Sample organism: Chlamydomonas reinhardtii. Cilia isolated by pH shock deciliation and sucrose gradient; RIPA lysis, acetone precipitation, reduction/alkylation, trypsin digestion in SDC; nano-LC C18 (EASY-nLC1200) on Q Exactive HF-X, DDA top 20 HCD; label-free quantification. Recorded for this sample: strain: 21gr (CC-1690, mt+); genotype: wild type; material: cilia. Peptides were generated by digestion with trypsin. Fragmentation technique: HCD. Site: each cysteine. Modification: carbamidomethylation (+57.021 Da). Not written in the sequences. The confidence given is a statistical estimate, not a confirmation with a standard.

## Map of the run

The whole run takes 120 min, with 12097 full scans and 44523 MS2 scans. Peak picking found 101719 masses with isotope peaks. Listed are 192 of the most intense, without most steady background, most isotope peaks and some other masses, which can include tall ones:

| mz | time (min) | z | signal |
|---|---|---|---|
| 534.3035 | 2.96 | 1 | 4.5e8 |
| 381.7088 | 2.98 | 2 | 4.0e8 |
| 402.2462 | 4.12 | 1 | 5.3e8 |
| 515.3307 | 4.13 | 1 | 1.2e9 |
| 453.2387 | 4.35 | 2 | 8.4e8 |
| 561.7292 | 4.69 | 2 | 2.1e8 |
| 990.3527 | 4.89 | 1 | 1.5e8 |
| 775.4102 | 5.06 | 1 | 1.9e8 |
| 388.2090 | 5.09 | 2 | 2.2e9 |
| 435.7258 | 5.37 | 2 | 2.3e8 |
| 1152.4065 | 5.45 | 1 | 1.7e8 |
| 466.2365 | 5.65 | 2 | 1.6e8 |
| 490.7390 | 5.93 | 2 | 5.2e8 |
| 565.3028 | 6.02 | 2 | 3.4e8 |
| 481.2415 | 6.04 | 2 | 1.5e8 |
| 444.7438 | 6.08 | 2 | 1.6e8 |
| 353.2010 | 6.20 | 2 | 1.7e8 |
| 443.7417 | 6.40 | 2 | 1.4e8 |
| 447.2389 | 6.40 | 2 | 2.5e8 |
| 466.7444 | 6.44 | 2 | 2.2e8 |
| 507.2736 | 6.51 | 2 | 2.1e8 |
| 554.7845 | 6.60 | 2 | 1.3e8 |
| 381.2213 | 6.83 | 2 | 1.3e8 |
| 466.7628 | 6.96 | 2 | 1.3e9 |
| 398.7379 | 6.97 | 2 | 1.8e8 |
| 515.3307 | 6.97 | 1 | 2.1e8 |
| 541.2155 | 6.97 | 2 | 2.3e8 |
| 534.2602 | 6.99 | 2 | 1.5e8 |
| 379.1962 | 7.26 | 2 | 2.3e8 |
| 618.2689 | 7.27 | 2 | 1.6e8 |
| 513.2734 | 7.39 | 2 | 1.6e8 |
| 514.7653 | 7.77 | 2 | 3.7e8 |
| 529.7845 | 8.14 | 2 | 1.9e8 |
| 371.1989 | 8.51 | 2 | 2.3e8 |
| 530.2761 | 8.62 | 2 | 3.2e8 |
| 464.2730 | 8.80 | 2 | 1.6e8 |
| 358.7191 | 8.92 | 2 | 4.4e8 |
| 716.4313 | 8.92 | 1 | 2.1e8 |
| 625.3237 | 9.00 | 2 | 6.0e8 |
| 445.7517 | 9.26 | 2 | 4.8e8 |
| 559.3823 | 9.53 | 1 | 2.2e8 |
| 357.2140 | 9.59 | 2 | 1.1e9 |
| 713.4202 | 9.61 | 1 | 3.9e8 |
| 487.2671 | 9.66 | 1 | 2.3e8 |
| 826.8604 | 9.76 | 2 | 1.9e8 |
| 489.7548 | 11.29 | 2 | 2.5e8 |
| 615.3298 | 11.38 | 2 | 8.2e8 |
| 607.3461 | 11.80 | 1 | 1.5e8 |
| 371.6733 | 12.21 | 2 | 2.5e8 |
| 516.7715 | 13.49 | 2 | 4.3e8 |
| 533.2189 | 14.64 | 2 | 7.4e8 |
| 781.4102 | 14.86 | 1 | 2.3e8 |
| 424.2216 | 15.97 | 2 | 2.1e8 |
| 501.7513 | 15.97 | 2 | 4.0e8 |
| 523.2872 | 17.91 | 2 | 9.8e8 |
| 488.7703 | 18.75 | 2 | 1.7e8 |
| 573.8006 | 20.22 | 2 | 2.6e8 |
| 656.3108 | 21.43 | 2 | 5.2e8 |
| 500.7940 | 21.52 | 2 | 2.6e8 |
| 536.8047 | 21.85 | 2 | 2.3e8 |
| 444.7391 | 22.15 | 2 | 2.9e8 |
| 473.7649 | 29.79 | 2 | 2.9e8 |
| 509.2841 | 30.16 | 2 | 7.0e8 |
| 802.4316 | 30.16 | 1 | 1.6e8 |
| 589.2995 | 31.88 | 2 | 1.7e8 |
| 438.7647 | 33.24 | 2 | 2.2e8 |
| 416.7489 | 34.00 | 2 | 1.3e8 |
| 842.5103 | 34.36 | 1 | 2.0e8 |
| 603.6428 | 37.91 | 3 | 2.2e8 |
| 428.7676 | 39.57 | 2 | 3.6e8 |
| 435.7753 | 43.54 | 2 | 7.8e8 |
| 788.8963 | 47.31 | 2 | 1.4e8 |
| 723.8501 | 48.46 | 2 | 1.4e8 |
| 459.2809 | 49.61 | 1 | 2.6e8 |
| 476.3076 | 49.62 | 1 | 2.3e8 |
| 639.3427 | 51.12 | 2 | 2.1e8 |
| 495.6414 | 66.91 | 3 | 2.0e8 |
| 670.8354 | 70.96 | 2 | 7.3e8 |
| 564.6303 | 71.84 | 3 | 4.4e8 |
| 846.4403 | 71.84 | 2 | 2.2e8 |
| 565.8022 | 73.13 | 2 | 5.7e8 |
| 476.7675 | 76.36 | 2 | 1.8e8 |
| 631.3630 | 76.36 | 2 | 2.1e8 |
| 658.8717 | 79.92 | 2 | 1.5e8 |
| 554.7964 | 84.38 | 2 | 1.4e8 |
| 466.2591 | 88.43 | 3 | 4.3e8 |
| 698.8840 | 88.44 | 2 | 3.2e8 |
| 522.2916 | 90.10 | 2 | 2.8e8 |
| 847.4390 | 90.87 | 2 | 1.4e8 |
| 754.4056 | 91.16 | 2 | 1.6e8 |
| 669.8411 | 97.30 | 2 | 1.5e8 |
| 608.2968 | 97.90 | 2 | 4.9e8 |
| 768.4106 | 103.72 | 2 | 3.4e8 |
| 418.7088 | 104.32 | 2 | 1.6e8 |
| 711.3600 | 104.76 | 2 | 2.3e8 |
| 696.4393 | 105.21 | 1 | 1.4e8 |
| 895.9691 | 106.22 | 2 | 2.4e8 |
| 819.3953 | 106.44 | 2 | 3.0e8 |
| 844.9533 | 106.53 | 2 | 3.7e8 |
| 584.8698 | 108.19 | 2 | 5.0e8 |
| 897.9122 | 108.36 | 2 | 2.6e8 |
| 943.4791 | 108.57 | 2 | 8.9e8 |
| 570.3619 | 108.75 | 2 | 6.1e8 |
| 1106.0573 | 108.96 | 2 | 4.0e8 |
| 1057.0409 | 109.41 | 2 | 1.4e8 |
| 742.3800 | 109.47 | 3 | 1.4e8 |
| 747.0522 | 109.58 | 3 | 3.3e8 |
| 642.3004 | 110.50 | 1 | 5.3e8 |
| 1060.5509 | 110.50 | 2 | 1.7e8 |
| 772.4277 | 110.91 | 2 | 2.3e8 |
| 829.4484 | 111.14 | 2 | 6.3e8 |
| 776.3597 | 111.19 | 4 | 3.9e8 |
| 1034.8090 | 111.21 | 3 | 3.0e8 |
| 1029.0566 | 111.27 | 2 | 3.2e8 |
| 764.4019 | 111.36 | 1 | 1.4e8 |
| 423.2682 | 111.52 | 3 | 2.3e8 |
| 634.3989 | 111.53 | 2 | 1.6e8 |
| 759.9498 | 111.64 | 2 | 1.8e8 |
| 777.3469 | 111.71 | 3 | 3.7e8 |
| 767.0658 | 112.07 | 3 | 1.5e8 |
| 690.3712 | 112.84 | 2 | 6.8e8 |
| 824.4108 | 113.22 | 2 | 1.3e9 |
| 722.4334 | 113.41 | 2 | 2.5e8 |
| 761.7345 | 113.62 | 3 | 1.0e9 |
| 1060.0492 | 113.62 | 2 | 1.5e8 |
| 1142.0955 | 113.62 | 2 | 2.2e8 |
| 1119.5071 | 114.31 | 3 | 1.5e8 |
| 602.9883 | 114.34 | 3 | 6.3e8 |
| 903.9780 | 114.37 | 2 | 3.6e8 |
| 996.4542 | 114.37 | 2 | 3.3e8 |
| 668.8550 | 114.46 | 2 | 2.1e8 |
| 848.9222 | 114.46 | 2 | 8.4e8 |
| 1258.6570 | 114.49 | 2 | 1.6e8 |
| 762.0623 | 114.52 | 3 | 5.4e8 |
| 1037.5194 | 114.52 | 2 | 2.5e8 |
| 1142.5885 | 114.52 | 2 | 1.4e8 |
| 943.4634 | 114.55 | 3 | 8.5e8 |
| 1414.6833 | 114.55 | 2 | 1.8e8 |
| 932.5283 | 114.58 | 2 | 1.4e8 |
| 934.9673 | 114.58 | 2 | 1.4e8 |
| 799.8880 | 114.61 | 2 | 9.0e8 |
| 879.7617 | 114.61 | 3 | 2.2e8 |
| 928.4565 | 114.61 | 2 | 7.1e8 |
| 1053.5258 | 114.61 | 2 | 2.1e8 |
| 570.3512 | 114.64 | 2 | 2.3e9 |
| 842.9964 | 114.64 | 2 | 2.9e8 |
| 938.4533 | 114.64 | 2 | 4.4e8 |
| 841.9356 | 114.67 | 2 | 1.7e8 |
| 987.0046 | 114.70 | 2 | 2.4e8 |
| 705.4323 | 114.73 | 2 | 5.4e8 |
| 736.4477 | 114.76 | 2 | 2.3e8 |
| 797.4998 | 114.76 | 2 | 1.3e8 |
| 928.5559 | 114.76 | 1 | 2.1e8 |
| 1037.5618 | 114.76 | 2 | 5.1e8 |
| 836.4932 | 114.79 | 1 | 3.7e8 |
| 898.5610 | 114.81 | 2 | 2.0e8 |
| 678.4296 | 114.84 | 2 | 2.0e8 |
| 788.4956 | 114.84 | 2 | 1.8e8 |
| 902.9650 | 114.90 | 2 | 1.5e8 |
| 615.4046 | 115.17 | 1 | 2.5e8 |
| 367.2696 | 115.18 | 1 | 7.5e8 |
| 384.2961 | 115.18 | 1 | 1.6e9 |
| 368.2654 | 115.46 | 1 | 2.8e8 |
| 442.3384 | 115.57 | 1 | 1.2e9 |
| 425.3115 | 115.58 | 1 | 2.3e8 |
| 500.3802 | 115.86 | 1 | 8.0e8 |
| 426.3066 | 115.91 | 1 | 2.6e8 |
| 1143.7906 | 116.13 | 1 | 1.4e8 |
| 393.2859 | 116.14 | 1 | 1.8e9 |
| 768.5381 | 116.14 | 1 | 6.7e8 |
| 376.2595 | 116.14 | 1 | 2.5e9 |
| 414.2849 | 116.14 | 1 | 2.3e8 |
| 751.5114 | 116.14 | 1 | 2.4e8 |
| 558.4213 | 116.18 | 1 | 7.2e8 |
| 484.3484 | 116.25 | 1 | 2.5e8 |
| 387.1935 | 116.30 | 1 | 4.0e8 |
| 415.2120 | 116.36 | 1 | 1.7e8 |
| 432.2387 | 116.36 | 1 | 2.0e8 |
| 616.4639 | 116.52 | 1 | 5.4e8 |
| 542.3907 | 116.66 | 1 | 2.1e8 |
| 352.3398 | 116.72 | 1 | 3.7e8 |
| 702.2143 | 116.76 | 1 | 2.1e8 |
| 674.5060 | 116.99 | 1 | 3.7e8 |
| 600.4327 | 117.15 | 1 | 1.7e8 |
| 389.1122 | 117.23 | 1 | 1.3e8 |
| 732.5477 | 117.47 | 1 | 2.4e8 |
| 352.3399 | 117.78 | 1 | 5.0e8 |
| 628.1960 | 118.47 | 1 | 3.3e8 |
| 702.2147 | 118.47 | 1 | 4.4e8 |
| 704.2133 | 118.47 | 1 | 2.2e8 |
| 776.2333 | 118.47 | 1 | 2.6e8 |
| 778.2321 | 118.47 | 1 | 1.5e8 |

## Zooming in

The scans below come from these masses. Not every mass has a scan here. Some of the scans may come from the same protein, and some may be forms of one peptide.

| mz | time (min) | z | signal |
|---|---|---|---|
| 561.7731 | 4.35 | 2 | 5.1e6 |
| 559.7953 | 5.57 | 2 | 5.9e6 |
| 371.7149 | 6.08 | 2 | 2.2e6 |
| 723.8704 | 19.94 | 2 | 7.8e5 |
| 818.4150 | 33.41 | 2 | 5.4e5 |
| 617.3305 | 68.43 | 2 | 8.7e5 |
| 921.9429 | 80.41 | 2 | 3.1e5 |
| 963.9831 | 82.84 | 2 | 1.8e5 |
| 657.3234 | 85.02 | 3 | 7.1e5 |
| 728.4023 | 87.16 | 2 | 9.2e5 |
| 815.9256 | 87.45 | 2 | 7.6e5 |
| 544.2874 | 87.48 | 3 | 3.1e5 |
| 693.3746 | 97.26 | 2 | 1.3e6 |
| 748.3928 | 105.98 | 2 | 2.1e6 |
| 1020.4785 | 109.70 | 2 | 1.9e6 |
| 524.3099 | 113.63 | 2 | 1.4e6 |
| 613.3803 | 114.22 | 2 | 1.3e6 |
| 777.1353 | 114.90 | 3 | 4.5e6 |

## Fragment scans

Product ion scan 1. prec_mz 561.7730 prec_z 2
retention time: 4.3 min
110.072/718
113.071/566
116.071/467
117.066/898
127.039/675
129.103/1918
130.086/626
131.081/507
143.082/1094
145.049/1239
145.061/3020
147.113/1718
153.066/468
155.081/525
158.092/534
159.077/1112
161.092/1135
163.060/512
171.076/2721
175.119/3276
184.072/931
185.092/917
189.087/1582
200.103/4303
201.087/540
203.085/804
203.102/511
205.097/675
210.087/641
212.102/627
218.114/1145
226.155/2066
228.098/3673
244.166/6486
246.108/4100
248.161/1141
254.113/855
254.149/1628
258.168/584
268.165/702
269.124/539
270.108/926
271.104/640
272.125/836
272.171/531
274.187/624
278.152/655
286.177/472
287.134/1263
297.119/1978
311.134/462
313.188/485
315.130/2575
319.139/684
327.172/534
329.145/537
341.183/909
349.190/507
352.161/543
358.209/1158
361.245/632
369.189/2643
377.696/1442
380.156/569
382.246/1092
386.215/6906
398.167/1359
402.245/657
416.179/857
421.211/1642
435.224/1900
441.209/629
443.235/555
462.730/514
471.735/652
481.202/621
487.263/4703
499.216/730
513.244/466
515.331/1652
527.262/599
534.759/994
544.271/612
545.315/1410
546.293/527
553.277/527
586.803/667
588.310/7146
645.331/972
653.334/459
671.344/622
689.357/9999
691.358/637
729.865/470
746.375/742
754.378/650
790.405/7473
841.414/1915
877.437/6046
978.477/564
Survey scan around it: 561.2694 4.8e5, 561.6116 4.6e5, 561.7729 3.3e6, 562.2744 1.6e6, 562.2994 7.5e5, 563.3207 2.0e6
Top candidate: SGTSTTTTPNR
Estimated confidence: high
Source protein: Heterokaryon incompatibility domain-containing protein (CHLRE_05g245500v5, A0A2K3DS71)
Identified fragments: 117.07 is a2, 131.08 is internal-GT-CO, 145.06 is b2, 158.09 is y1-NH3, 159.08 is internal-GT, 161.09 is internal-TS-CO, 171.08 is internal-TS-H2O, 175.12 is y1, 185.09 is internal-TT-H2O, 189.09 is internal-TS, 203.10 is internal-TT, 212.10 is internal-PN, 218.11 is a3, 228.10 is b3-H2O, 246.11 is b3, 315.13 is b4-H2O, 369.19 is y3-NH3, 386.22 is y3, 416.18 is b5-H2O, 487.26 is y4, 588.31 is y5, 671.34 is y6-H2O, 689.36 is y6, 790.41 is y7, 877.44 is y8, 978.48 is y9

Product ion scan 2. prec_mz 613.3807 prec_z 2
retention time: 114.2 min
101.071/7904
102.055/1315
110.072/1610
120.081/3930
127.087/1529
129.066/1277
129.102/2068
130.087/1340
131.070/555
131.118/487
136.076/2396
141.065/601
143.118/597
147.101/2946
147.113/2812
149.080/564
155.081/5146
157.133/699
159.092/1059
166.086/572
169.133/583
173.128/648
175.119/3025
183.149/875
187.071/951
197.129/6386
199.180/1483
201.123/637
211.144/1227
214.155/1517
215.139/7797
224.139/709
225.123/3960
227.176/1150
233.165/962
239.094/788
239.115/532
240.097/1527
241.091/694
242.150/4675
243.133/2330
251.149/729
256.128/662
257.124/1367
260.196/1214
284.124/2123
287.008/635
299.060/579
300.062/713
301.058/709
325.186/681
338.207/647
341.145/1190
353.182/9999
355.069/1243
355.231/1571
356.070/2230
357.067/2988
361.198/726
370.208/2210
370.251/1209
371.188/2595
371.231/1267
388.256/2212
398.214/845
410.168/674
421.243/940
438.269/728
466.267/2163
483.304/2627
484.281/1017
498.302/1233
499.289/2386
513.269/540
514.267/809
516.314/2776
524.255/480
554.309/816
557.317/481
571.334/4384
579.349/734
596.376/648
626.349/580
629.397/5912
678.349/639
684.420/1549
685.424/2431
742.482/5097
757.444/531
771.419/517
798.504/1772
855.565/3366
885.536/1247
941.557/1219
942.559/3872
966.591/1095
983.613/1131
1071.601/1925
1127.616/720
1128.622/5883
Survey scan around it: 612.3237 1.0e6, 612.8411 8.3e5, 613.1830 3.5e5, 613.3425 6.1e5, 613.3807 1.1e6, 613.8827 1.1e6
Top candidate: ELQLLLQQLK
Estimated confidence: high
Source protein: Heterokaryon incompatibility domain-containing protein (CHLRE_05g245500v5, A0A2K3DS71)
Identified fragments: 101.07 is immonium Q, 102.06 is a1, 129.10 is y1-H2O, 130.09 is y1-NH3, 147.11 is y1, 215.14 is a2, 225.12 is b2-H2O, 243.13 is b2, 260.20 is y2, 353.18 is b3-H2O, 355.23 is internal-LQL, 370.21 is internal-LQQ, 371.19 is b3, 371.23 is y3-NH3, 388.26 is y3, 466.27 is b4-H2O, 484.28 is b4, 498.30 is y4-H2O, 499.29 is y4-NH3, 516.31 is y4, 579.35 is b5-H2O, 629.40 is y5, 742.48 is y6, 855.57 is y7, 966.59 is y8-NH3

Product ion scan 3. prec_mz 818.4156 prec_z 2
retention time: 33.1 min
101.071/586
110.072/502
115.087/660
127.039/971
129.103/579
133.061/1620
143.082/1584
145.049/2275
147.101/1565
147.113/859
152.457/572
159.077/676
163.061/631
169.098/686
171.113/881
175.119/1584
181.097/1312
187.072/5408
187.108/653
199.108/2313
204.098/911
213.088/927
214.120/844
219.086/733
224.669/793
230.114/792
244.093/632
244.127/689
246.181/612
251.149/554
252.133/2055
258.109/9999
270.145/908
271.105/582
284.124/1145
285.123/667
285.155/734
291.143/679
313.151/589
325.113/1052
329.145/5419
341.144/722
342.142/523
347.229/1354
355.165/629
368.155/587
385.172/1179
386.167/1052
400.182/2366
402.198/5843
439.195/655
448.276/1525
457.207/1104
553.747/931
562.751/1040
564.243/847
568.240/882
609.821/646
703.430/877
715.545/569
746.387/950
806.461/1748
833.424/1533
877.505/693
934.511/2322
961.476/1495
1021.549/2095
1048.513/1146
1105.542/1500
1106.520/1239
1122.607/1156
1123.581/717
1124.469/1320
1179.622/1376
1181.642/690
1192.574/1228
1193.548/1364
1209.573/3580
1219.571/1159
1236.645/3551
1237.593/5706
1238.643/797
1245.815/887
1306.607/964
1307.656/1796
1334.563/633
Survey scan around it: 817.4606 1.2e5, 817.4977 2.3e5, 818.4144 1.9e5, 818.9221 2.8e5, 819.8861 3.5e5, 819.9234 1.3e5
Top candidate: DAAAAGGTSGAGSTLTTVK
Estimated confidence: high
Source protein: Heterokaryon incompatibility domain-containing protein (CHLRE_05g245500v5, A0A2K3DS71)
Identified fragments: 129.10 is y1-H2O, 147.11 is y1, 159.08 is a2, 187.07 is b2, 214.12 is internal-AAA, 230.11 is a3, 246.18 is y2, 258.11 is b3, 285.16 is internal-AAAA, 329.15 is b4, 347.23 is y3, 400.18 is b5, 439.20 is b6-H2O, 448.28 is y4, 457.21 is b6, 609.82 is y14-H2O 2+, 806.46 is y8, 877.51 is y9, 934.51 is y10, 1021.55 is y11, 1122.61 is y12, 1179.62 is y13, 1236.65 is y14

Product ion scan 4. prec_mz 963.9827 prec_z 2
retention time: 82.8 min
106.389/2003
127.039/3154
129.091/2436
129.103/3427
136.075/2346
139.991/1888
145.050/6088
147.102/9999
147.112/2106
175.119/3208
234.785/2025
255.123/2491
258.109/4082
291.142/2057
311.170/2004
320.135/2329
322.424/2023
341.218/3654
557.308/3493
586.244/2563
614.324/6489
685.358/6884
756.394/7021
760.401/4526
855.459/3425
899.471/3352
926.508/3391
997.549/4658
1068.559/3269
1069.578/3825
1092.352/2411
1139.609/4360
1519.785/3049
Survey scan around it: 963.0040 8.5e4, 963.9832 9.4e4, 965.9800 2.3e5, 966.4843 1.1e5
Top candidate: GAEADAATTAAAAVAAGPAAGNK
Estimated confidence: high
Source protein: Heterokaryon incompatibility domain-containing protein (CHLRE_05g245500v5, A0A2K3DS71)
Identified fragments: 129.10 is y1-H2O, 147.11 is y1, 258.11 is b3, 557.31 is y6, 586.24 is b7, 614.32 is y7, 685.36 is y8, 756.39 is y9, 855.46 is y10, 926.51 is y11, 997.55 is y12, 1068.56 is y13, 1139.61 is y14

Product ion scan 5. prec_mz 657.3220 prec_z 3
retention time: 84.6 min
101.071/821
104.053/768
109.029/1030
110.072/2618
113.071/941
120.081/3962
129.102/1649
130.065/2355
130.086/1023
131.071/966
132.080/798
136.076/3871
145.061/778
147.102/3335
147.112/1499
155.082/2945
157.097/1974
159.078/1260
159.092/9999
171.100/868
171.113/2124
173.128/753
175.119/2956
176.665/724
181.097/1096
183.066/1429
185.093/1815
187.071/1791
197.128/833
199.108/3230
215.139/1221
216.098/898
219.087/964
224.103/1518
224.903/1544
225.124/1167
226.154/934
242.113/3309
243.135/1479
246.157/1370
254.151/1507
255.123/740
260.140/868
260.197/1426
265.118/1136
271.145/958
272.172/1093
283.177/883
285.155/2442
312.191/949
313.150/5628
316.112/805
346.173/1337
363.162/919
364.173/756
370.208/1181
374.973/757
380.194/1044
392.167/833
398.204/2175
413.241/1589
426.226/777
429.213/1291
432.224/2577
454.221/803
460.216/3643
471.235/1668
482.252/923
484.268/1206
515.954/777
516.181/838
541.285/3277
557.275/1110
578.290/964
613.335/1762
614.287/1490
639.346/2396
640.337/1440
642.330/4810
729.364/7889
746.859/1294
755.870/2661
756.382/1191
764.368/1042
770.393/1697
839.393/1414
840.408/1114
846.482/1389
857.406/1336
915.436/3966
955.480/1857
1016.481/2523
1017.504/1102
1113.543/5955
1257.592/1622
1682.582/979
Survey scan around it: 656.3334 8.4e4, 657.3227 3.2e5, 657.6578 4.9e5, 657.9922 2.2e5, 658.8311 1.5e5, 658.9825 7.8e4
Top candidate: PSGAFPGVGSPTWSTGTHAR
Estimated confidence: high
Source protein: Heterokaryon incompatibility domain-containing protein (CHLRE_05g245500v5, A0A2K3DS71)
Identified fragments: 110.07 is immonium H, 120.08 is immonium F, 145.06 is internal-SG, 155.08 is internal-PG, 157.10 is a2, 159.08 is internal-TG, 159.09 is immonium W, 171.11 is internal-PT-CO, 175.12 is y1, 181.10 is internal-PT-H2O, 185.09 is b2, 199.11 is internal-PT, 216.10 is internal-SGA, 224.10 is b3-H2O, 242.11 is b3, 246.16 is y2, 254.15 is internal-PGV, 271.15 is y5 2+, 285.16 is a4, 313.15 is b4, 398.20 is internal-PGVGS, 432.22 is a5, 460.22 is b5, 484.27 is y4, 541.29 is y5, 557.28 is b6, 614.29 is b7, 642.33 is y6, 729.36 is y7, 746.86 is y15-H2O 2+, 755.87 is y15 2+, 770.39 is b9, 839.39 is b10-H2O, 857.41 is b10, 915.44 is y8, 1016.48 is y9, 1113.54 is y10, 1257.59 is y12

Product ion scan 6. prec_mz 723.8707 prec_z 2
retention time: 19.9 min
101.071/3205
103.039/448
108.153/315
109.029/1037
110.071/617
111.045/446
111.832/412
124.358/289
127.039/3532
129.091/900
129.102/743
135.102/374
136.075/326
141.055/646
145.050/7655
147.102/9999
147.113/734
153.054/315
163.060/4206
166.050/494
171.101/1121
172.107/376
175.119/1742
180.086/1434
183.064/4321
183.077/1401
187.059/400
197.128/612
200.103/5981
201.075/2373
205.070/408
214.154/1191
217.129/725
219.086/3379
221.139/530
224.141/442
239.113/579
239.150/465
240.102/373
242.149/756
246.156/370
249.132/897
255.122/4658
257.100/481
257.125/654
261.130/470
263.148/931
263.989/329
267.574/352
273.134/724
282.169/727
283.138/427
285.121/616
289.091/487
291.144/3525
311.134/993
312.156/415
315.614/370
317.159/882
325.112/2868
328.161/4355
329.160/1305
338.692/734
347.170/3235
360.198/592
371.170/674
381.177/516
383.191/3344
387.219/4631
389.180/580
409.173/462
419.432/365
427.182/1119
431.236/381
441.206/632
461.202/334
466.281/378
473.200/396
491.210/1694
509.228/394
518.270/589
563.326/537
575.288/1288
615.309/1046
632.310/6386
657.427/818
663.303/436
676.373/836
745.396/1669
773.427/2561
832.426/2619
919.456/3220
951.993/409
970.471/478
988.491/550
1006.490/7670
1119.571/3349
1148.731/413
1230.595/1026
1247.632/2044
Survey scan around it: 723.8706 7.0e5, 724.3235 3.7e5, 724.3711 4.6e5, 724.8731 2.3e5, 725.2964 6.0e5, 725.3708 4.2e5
Top candidate: AQQLSSSLGGSAGGAR
Estimated confidence: high
Source protein: Heterokaryon incompatibility domain-containing protein (CHLRE_05g245500v5, A0A2K3DS71)
Identified fragments: 101.07 is immonium Q, 172.11 is a2, 175.12 is y1, 183.08 is b2-NH3, 200.10 is b2, 246.16 is y2, 257.13 is internal-AGGA, 311.13 is b3-NH3, 328.16 is b3, 360.20 is y4, 431.24 is y5, 518.27 is y6, 575.29 is y7, 615.31 is b6, 632.31 is y8, 745.40 is y9, 832.43 is y10, 919.46 is y11, 1006.49 is y12, 1119.57 is y13, 1230.60 is y14-NH3, 1247.63 is y14

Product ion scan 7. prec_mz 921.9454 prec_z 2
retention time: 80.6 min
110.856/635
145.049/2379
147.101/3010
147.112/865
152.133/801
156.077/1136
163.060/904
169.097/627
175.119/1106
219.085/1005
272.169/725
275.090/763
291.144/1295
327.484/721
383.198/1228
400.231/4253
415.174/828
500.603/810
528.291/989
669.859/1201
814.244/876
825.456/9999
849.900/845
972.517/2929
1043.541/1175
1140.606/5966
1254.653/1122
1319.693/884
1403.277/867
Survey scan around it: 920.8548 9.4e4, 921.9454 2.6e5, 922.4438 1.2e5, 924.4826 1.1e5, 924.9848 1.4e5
Top candidate: AGN[Deamidated]GSSNNPAFPSLQPGAR
Estimated confidence: medium
Also possible: AGNGSSN[Deamidated]NPAFPSLQPGAR (very low)
Source protein: Heterokaryon incompatibility domain-containing protein (CHLRE_05g245500v5, A0A2K3DS71)
Identified fragments, taking the likeliest candidate: 169.10 is internal-PA, 175.12 is y1, 383.20 is y4-NH3, 400.23 is y4, 528.29 is y5, 825.46 is y8, 972.52 is y9, 1140.61 is y11, 1254.65 is y12

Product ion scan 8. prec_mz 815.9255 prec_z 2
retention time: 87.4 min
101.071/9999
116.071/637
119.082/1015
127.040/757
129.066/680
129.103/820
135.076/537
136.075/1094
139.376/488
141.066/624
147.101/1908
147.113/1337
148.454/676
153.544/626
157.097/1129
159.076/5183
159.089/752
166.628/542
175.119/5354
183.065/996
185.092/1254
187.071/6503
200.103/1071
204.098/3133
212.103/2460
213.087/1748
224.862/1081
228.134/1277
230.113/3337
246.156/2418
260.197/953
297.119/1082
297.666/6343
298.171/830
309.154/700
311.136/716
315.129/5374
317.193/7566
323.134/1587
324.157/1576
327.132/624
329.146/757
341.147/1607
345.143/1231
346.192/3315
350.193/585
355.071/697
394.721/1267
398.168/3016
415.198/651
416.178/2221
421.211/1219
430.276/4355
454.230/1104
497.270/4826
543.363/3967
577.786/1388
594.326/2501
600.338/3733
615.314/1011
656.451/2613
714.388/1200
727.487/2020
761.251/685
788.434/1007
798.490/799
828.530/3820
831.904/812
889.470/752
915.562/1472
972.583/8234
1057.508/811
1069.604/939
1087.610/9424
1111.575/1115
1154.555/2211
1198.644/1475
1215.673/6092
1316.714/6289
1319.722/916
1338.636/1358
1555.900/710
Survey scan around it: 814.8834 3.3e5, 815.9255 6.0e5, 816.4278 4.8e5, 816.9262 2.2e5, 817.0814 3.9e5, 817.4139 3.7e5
Top candidate: DAQTQDGSTALLIAAR
Estimated confidence: high
Source protein: Heterokaryon incompatibility domain-containing protein (CHLRE_05g245500v5, A0A2K3DS71)
Identified fragments: 101.07 is immonium Q, 159.08 is a2, 175.12 is y1, 187.07 is b2, 200.10 is internal-AQ, 212.10 is internal-QT-H2O, 230.11 is internal-QT, 246.16 is y2, 297.12 is b3-H2O, 315.13 is b3, 317.19 is y3, 327.13 is internal-TQD-H2O, 345.14 is internal-TQD, 398.17 is b4-H2O, 416.18 is b4, 430.28 is y4, 543.36 is y5, 656.45 is y6, 727.49 is y7, 828.53 is y8, 915.56 is y9, 972.58 is y10, 1069.60 is y11-H2O, 1087.61 is y11, 1198.64 is y12-NH3, 1215.67 is y12, 1316.71 is y13

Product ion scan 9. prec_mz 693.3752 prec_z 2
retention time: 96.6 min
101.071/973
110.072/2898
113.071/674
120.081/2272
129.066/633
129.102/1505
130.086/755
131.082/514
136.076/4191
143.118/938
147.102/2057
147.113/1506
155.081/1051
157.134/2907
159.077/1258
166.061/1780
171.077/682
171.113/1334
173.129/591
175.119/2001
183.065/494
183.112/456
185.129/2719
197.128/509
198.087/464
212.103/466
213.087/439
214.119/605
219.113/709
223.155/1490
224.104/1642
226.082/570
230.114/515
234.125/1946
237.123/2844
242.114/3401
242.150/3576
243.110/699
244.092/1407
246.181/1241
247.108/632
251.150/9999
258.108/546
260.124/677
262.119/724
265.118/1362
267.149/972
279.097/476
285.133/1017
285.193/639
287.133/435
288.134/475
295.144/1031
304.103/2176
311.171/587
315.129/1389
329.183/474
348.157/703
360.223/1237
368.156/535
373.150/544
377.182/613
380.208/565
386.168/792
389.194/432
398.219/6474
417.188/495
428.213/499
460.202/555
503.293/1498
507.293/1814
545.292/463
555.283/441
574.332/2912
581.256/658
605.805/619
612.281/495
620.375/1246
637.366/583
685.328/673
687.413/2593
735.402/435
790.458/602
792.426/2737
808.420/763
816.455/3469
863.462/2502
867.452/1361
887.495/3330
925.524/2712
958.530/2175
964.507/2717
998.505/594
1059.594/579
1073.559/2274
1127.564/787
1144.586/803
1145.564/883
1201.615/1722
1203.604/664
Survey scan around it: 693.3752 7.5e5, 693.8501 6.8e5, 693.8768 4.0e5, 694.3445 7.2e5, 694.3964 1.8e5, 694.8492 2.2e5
Top candidate: LAGADAAELASAAVR
Estimated confidence: high
Source protein: Heterokaryon incompatibility domain-containing protein (CHLRE_05g245500v5, A0A2K3DS71)
Identified fragments: 157.13 is a2, 175.12 is y1, 185.13 is b2, 212.10 is internal-ASA-H2O, 230.11 is internal-ASA, 242.15 is b3, 244.09 is internal-GAD, 258.11 is internal-ADA, 315.13 is internal-AGAD, 329.18 is internal-SAAV, 428.21 is b5, 503.29 is y5, 574.33 is y6, 687.41 is y7, 816.46 is y8, 887.50 is y9, 958.53 is y10, 1073.56 is y11, 1127.56 is y12-NH3, 1144.59 is y12, 1201.62 is y13

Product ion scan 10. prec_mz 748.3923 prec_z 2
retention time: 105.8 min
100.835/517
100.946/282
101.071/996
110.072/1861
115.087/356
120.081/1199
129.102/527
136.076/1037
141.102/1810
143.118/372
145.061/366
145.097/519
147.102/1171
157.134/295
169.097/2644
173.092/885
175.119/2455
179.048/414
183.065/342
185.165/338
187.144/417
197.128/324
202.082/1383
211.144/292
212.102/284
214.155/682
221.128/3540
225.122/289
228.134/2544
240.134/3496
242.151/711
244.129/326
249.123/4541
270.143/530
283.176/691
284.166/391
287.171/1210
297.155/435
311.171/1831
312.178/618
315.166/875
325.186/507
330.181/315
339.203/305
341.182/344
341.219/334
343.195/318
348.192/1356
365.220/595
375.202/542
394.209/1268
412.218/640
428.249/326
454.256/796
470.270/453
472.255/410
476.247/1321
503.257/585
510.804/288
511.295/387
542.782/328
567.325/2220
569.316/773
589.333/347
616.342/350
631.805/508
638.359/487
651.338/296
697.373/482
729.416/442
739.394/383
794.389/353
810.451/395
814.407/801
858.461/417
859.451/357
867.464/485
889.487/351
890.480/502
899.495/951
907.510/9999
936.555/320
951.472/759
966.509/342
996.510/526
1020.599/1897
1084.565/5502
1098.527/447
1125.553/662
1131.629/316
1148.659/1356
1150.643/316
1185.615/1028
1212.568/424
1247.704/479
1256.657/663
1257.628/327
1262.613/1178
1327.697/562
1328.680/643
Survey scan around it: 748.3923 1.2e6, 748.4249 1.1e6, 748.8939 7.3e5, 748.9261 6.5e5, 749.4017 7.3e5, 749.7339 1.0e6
Top candidate: PAAATPEELLGAAER
Estimated confidence: high
Source protein: Heterokaryon incompatibility domain-containing protein (CHLRE_05g245500v5, A0A2K3DS71)
Identified fragments: 141.10 is a2, 169.10 is b2, 175.12 is y1, 240.13 is b3, 242.15 is internal-LGA, 244.13 is internal-AAT, 270.14 is internal-ATP, 283.18 is a4, 311.17 is b4, 315.17 is internal-AAAT, 341.18 is internal-AATP, 365.22 is y7 2+, 375.20 is y3, 394.21 is b5-H2O, 412.22 is b5, 503.26 is y5, 542.78 is y10 2+, 616.34 is y6, 729.42 is y7, 739.39 is prec-H2O 2+, 858.46 is y8, 1084.57 is y10, 1185.62 is y11, 1256.66 is y12, 1327.70 is y13

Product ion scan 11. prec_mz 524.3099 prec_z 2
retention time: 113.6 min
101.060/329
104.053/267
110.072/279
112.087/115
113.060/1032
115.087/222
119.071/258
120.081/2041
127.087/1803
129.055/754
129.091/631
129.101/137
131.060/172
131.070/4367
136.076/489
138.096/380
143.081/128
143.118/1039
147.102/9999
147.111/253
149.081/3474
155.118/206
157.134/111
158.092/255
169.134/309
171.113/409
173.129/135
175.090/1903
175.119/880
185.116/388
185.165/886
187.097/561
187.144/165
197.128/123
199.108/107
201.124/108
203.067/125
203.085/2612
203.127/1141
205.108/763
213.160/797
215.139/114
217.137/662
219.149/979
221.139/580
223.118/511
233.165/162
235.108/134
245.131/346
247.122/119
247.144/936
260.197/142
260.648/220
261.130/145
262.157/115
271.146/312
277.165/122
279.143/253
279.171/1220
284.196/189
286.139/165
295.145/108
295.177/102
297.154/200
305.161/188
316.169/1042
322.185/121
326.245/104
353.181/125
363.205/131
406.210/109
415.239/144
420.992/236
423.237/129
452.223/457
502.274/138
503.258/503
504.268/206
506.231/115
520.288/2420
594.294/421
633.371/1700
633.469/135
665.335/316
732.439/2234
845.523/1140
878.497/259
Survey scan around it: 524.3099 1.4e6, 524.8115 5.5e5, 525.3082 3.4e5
Top candidate: AMIVLPTFR
Estimated confidence: fairly high
Source protein: Heterokaryon incompatibility domain-containing protein (CHLRE_05g245500v5, A0A2K3DS71)
Identified fragments: 104.05 is immonium M, 112.09 is immonium R-NH3, 120.08 is immonium F, 158.09 is y1-NH3, 175.09 is a2, 175.12 is y1, 203.09 is b2, 260.65 is y4 2+, 305.16 is y2-NH3, 316.17 is b3, 322.19 is y2, 326.25 is internal-IVL, 406.21 is y3-NH3, 415.24 is b4, 423.24 is y3, 502.27 is y4-H2O, 503.26 is y4-NH3, 520.29 is y4, 633.37 is y5, 732.44 is y6, 845.52 is y7

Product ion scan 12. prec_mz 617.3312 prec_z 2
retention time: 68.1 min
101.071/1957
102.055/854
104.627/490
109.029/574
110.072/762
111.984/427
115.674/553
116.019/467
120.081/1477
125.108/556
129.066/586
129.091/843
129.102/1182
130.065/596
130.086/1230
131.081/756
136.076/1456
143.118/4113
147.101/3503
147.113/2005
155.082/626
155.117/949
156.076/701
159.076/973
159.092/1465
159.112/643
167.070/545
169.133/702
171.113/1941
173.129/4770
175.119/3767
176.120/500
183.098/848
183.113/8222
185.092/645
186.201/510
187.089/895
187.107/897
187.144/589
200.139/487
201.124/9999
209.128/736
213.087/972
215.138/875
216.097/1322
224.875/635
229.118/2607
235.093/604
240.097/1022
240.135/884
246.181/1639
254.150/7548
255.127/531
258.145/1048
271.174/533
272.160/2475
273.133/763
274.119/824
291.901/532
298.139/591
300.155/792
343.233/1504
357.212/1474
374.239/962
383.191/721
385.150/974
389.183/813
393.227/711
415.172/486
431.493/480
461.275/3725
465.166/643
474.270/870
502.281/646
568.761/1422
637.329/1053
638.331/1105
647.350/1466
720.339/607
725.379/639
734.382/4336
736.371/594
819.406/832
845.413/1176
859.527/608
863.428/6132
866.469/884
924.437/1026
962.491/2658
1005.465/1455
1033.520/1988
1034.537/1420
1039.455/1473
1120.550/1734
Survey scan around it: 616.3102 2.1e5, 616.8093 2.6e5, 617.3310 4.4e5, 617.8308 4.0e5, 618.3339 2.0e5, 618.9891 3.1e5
Top candidate: LSAVESWSQVK
Estimated confidence: high
Source protein: Heterokaryon incompatibility domain-containing protein (CHLRE_05g245500v5, A0A2K3DS71)
Identified fragments: 101.07 is immonium Q, 102.06 is immonium E, 129.10 is y1-H2O, 130.09 is y1-NH3, 131.08 is internal-SA-CO, 143.12 is internal-AV-CO, 147.11 is y1, 159.08 is internal-SA, 159.09 is immonium W, 171.11 is internal-AV, 173.13 is a2, 183.11 is b2-H2O, 201.12 is b2, 216.10 is internal-SQ, 229.12 is internal-VE, 240.14 is internal-SAV-H2O, 246.18 is y2, 254.15 is b3-H2O, 258.15 is internal-SAV, 272.16 is b3, 274.12 is internal-SW, 300.16 is internal-AVE, 357.21 is y3-NH3, 374.24 is y3, 461.28 is y4, 647.35 is y5, 734.38 is y6, 845.41 is y7-H2O, 863.43 is y7, 962.49 is y8, 1033.52 is y9, 1120.55 is y10

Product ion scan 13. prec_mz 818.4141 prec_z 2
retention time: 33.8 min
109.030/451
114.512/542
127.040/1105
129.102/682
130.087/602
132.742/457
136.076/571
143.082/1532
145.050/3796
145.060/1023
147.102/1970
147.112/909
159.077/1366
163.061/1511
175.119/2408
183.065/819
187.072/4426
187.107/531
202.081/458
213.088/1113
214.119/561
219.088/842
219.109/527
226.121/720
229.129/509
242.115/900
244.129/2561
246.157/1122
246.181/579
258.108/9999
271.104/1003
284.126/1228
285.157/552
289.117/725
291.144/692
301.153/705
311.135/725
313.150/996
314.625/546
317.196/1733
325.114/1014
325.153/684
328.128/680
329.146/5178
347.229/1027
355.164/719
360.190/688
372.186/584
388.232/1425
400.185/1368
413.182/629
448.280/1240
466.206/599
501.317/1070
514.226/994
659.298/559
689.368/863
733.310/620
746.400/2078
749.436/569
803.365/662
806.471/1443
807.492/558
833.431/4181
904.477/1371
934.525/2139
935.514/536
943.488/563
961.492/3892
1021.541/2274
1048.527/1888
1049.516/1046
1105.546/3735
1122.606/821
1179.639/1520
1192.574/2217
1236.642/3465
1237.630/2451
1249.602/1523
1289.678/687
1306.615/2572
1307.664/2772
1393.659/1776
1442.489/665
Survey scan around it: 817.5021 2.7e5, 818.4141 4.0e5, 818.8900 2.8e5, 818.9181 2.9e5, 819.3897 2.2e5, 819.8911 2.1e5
The same precursor as scan 3. The peaks in common include scan 3's y3, y4, y8, y10, y11, y12, y13 and y14.
Top candidate: DAAAAGGTSGAGSTLTTVK
Estimated confidence: high
Source protein: Heterokaryon incompatibility domain-containing protein (CHLRE_05g245500v5, A0A2K3DS71)
Identified fragments: 129.10 is y1-H2O, 130.09 is y1-NH3, 147.11 is y1, 159.08 is a2, 187.07 is b2, 214.12 is internal-AAA, 246.18 is y2, 258.11 is b3, 285.16 is internal-AAAA, 301.15 is a4, 311.14 is b4-H2O, 329.15 is b4, 347.23 is y3, 372.19 is a5, 400.19 is b5, 448.28 is y4, 514.23 is b7, 749.44 is y7, 806.47 is y8, 934.53 is y10, 1021.54 is y11, 1122.61 is y12, 1179.64 is y13, 1236.64 is y14, 1289.68 is y15-H2O, 1307.66 is y15
Apparently also in the isolation window: SGVSGGSGSGASGGMLAAAR (2+), giving 145.06 is b2, 175.12 is y1, 244.13 is b3, 246.16 is y2, 317.20 is y3, 388.23 is y4, 501.32 is y5, 733.31 is b10, 746.40 is y8, 833.43 is y9, 961.49 is y11, 1048.53 is y12, 1105.55 is y13, 1192.57 is y14, 1249.60 is y15, 1306.62 is y16

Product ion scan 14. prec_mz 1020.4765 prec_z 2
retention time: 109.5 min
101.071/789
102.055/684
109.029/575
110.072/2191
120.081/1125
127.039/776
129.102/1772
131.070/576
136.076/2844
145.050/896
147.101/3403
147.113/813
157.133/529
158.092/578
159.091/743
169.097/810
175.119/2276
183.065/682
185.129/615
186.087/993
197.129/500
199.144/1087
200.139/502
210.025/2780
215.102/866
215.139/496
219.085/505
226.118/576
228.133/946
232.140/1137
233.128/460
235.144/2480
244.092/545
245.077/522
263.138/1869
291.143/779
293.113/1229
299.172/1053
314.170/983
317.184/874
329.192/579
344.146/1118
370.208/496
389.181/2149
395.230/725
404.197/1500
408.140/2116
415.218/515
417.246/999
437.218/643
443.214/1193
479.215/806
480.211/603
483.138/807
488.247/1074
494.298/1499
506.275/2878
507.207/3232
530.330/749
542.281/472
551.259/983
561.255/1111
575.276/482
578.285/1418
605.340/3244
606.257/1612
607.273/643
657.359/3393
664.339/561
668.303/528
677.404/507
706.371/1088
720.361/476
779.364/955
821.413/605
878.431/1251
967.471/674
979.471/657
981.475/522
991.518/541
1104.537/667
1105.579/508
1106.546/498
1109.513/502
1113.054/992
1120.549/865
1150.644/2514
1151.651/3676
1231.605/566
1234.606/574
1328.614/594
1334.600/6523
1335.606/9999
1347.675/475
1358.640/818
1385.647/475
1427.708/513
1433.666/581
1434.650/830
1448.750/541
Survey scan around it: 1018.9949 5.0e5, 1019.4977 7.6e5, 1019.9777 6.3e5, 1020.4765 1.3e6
Top candidate: VYEDVVPEECVDVPYAR as its M+1 isotope
Estimated confidence: high
Source protein: Heterokaryon incompatibility domain-containing protein (CHLRE_05g245500v5, A0A2K3DS71)
Identified fragments: 102.06 is immonium E, 136.08 is immonium Y, 158.09 is y1-NH3, 175.12 is y1, 235.14 is a2, 263.14 is b2, 314.17 is internal-DVV, 344.15 is internal-EDV, 408.14 is internal-YED, 443.21 is internal-EDVV, 479.22 is a4, 506.28 is y4, 507.21 is b4, 605.34 is y5, 720.36 is y6, 979.47 is y8, 1334.60 is y11, 1335.61 is y11 M+1, 1433.67 is y12

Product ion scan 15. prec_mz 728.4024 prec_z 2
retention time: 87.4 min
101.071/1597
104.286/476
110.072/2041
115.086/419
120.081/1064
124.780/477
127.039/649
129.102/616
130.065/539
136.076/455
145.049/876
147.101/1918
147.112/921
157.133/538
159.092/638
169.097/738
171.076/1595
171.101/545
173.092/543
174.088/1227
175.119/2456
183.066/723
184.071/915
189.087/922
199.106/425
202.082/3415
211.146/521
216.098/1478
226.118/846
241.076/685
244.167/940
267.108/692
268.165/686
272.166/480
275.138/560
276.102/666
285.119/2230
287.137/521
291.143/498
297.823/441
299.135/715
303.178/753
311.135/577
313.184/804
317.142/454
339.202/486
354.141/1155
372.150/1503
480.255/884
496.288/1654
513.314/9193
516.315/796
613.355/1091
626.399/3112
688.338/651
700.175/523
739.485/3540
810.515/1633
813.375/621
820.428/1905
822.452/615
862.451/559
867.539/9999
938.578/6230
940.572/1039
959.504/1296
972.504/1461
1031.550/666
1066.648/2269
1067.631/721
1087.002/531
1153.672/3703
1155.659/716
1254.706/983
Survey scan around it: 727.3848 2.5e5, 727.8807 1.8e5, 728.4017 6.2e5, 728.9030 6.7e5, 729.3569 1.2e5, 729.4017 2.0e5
Top candidate: NSTSQAGALLPLGAR
Estimated confidence: high
Source protein: Heterokaryon incompatibility domain-containing protein (CHLRE_05g245500v5, A0A2K3DS71)
Identified fragments: 101.07 is immonium Q, 171.08 is internal-ST-H2O, 174.09 is a2, 175.12 is y1, 184.07 is b2-H2O, 189.09 is internal-ST, 202.08 is b2, 211.15 is internal-LP, 216.10 is internal-SQ, 268.17 is internal-PLG, 275.14 is a3, 285.12 is b3-H2O, 287.14 is internal-SQA, 303.18 is y3, 313.18 is internal-AGAL, 339.20 is internal-PLGA, 372.15 is b4-H2O, 496.29 is y5-NH3, 513.31 is y5, 626.40 is y6, 739.49 is y7, 810.52 is y8, 813.38 is b9-NH3, 867.54 is y9, 938.58 is y10, 1066.65 is y11, 1153.67 is y12, 1254.71 is y13

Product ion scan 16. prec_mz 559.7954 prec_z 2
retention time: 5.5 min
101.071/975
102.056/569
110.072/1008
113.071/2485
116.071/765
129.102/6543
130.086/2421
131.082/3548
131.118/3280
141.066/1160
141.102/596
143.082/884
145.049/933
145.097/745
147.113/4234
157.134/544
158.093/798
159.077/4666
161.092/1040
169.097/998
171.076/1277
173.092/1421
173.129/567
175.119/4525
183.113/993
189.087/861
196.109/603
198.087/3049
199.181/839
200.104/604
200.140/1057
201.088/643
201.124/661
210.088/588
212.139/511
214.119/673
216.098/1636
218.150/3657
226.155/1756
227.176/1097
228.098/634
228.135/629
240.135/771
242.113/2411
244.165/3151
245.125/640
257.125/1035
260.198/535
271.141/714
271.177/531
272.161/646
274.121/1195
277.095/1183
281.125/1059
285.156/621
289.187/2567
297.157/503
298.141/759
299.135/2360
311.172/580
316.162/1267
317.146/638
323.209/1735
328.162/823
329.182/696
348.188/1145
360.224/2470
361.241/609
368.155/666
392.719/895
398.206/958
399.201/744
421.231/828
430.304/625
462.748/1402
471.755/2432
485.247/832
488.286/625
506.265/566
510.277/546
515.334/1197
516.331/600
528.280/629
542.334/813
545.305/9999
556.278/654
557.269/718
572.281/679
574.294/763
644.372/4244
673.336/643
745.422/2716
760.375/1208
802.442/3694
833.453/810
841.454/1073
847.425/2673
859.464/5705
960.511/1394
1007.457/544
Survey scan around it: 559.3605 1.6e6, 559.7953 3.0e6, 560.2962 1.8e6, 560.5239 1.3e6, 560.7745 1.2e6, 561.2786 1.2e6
Top candidate: ASTGGTVGQAAAK
Estimated confidence: high
Source protein: Heterokaryon incompatibility domain-containing protein (CHLRE_05g245500v5, A0A2K3DS71)
Identified fragments: 101.07 is immonium Q, 129.10 is y1-H2O, 130.09 is y1-NH3, 131.08 is a2, 141.07 is b2-H2O, 143.08 is internal-AA, 147.11 is y1, 159.08 is b2, 161.09 is internal-ST-CO, 171.08 is internal-ST-H2O, 189.09 is internal-ST, 198.09 is internal-TGG-H2O, 200.10 is internal-QA, 200.14 is y2-H2O, 201.12 is y2-NH3, 214.12 is internal-AAA, 216.10 is internal-TGG, 218.15 is y2, 242.11 is b3-H2O, 257.13 is internal-GQA, 271.14 is internal-QAA, 271.18 is y3-H2O, 272.16 is y3-NH3, 285.16 is internal-VGQ, 289.19 is y3, 299.14 is b4-H2O, 317.15 is b4, 328.16 is internal-GQAA, 360.22 is y4, 392.72 is y9-H2O 2+, 421.23 is y10-H2O 2+, 471.76 is y11-H2O 2+, 488.29 is y5, 528.28 is y6-NH3, 545.31 is y6, 556.28 is b7-H2O, 644.37 is y7, 745.42 is y8, 802.44 is y9, 841.45 is y10-H2O, 859.46 is y10, 960.51 is y11

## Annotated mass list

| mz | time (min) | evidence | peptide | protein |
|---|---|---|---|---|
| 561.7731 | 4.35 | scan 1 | SGTSTTTTPNR | Heterokaryon incompatibility domain-containing protein (A0A2K3DS71) |
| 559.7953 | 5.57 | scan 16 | ASTGGTVGQAAAK | Heterokaryon incompatibility domain-containing protein (A0A2K3DS71) |
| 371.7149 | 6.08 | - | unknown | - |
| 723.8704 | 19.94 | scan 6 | AQQLSSSLGGSAGGAR | Heterokaryon incompatibility domain-containing protein (A0A2K3DS71) |
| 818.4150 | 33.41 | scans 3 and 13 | DAAAAGGTSGAGSTLTTVK | Heterokaryon incompatibility domain-containing protein (A0A2K3DS71) |
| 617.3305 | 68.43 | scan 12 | LSAVESWSQVK | Heterokaryon incompatibility domain-containing protein (A0A2K3DS71) |
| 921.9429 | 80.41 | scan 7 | AGN[Deamidated]GSSNNPAFPSLQPGAR (uncertain) | Heterokaryon incompatibility domain-containing protein (A0A2K3DS71) |
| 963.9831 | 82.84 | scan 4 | GAEADAATTAAAAVAAGPAAGNK | Heterokaryon incompatibility domain-containing protein (A0A2K3DS71) |
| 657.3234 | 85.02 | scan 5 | PSGAFPGVGSPTWSTGTHAR | Heterokaryon incompatibility domain-containing protein (A0A2K3DS71) |
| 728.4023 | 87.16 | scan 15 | NSTSQAGALLPLGAR | Heterokaryon incompatibility domain-containing protein (A0A2K3DS71) |
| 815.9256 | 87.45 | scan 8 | DAQTQDGSTALLIAAR | Heterokaryon incompatibility domain-containing protein (A0A2K3DS71) |
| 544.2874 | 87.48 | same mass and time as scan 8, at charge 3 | DAQTQDGSTALLIAAR | Heterokaryon incompatibility domain-containing protein (A0A2K3DS71) |
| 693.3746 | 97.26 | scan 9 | LAGADAAELASAAVR | Heterokaryon incompatibility domain-containing protein (A0A2K3DS71) |
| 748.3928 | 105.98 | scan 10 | PAAATPEELLGAAER | Heterokaryon incompatibility domain-containing protein (A0A2K3DS71) |
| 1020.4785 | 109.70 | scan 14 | VYEDVVPEECVDVPYAR as its M+1 isotope | Heterokaryon incompatibility domain-containing protein (A0A2K3DS71) |
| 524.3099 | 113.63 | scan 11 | AMIVLPTFR | Heterokaryon incompatibility domain-containing protein (A0A2K3DS71) |
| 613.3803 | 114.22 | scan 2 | ELQLLLQQLK | Heterokaryon incompatibility domain-containing protein (A0A2K3DS71) |
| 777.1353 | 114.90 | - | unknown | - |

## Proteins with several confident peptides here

- Scans 1, 2, 3, 4, 5, 6, 7, 8, 9, 10, 11, 12, 13, 14, 15 and 16: 15 peptides of Heterokaryon incompatibility domain-containing protein (CHLRE_05g245500v5, A0A2K3DS71). These scans cover residues 3-22, 30-63, 98-113, 329-347, 403-413, 418-430, 510-537, 575-584, 621-629, 849-863, 1088-1103, 1188-1210 and 1224-1238 of its 2150 residues.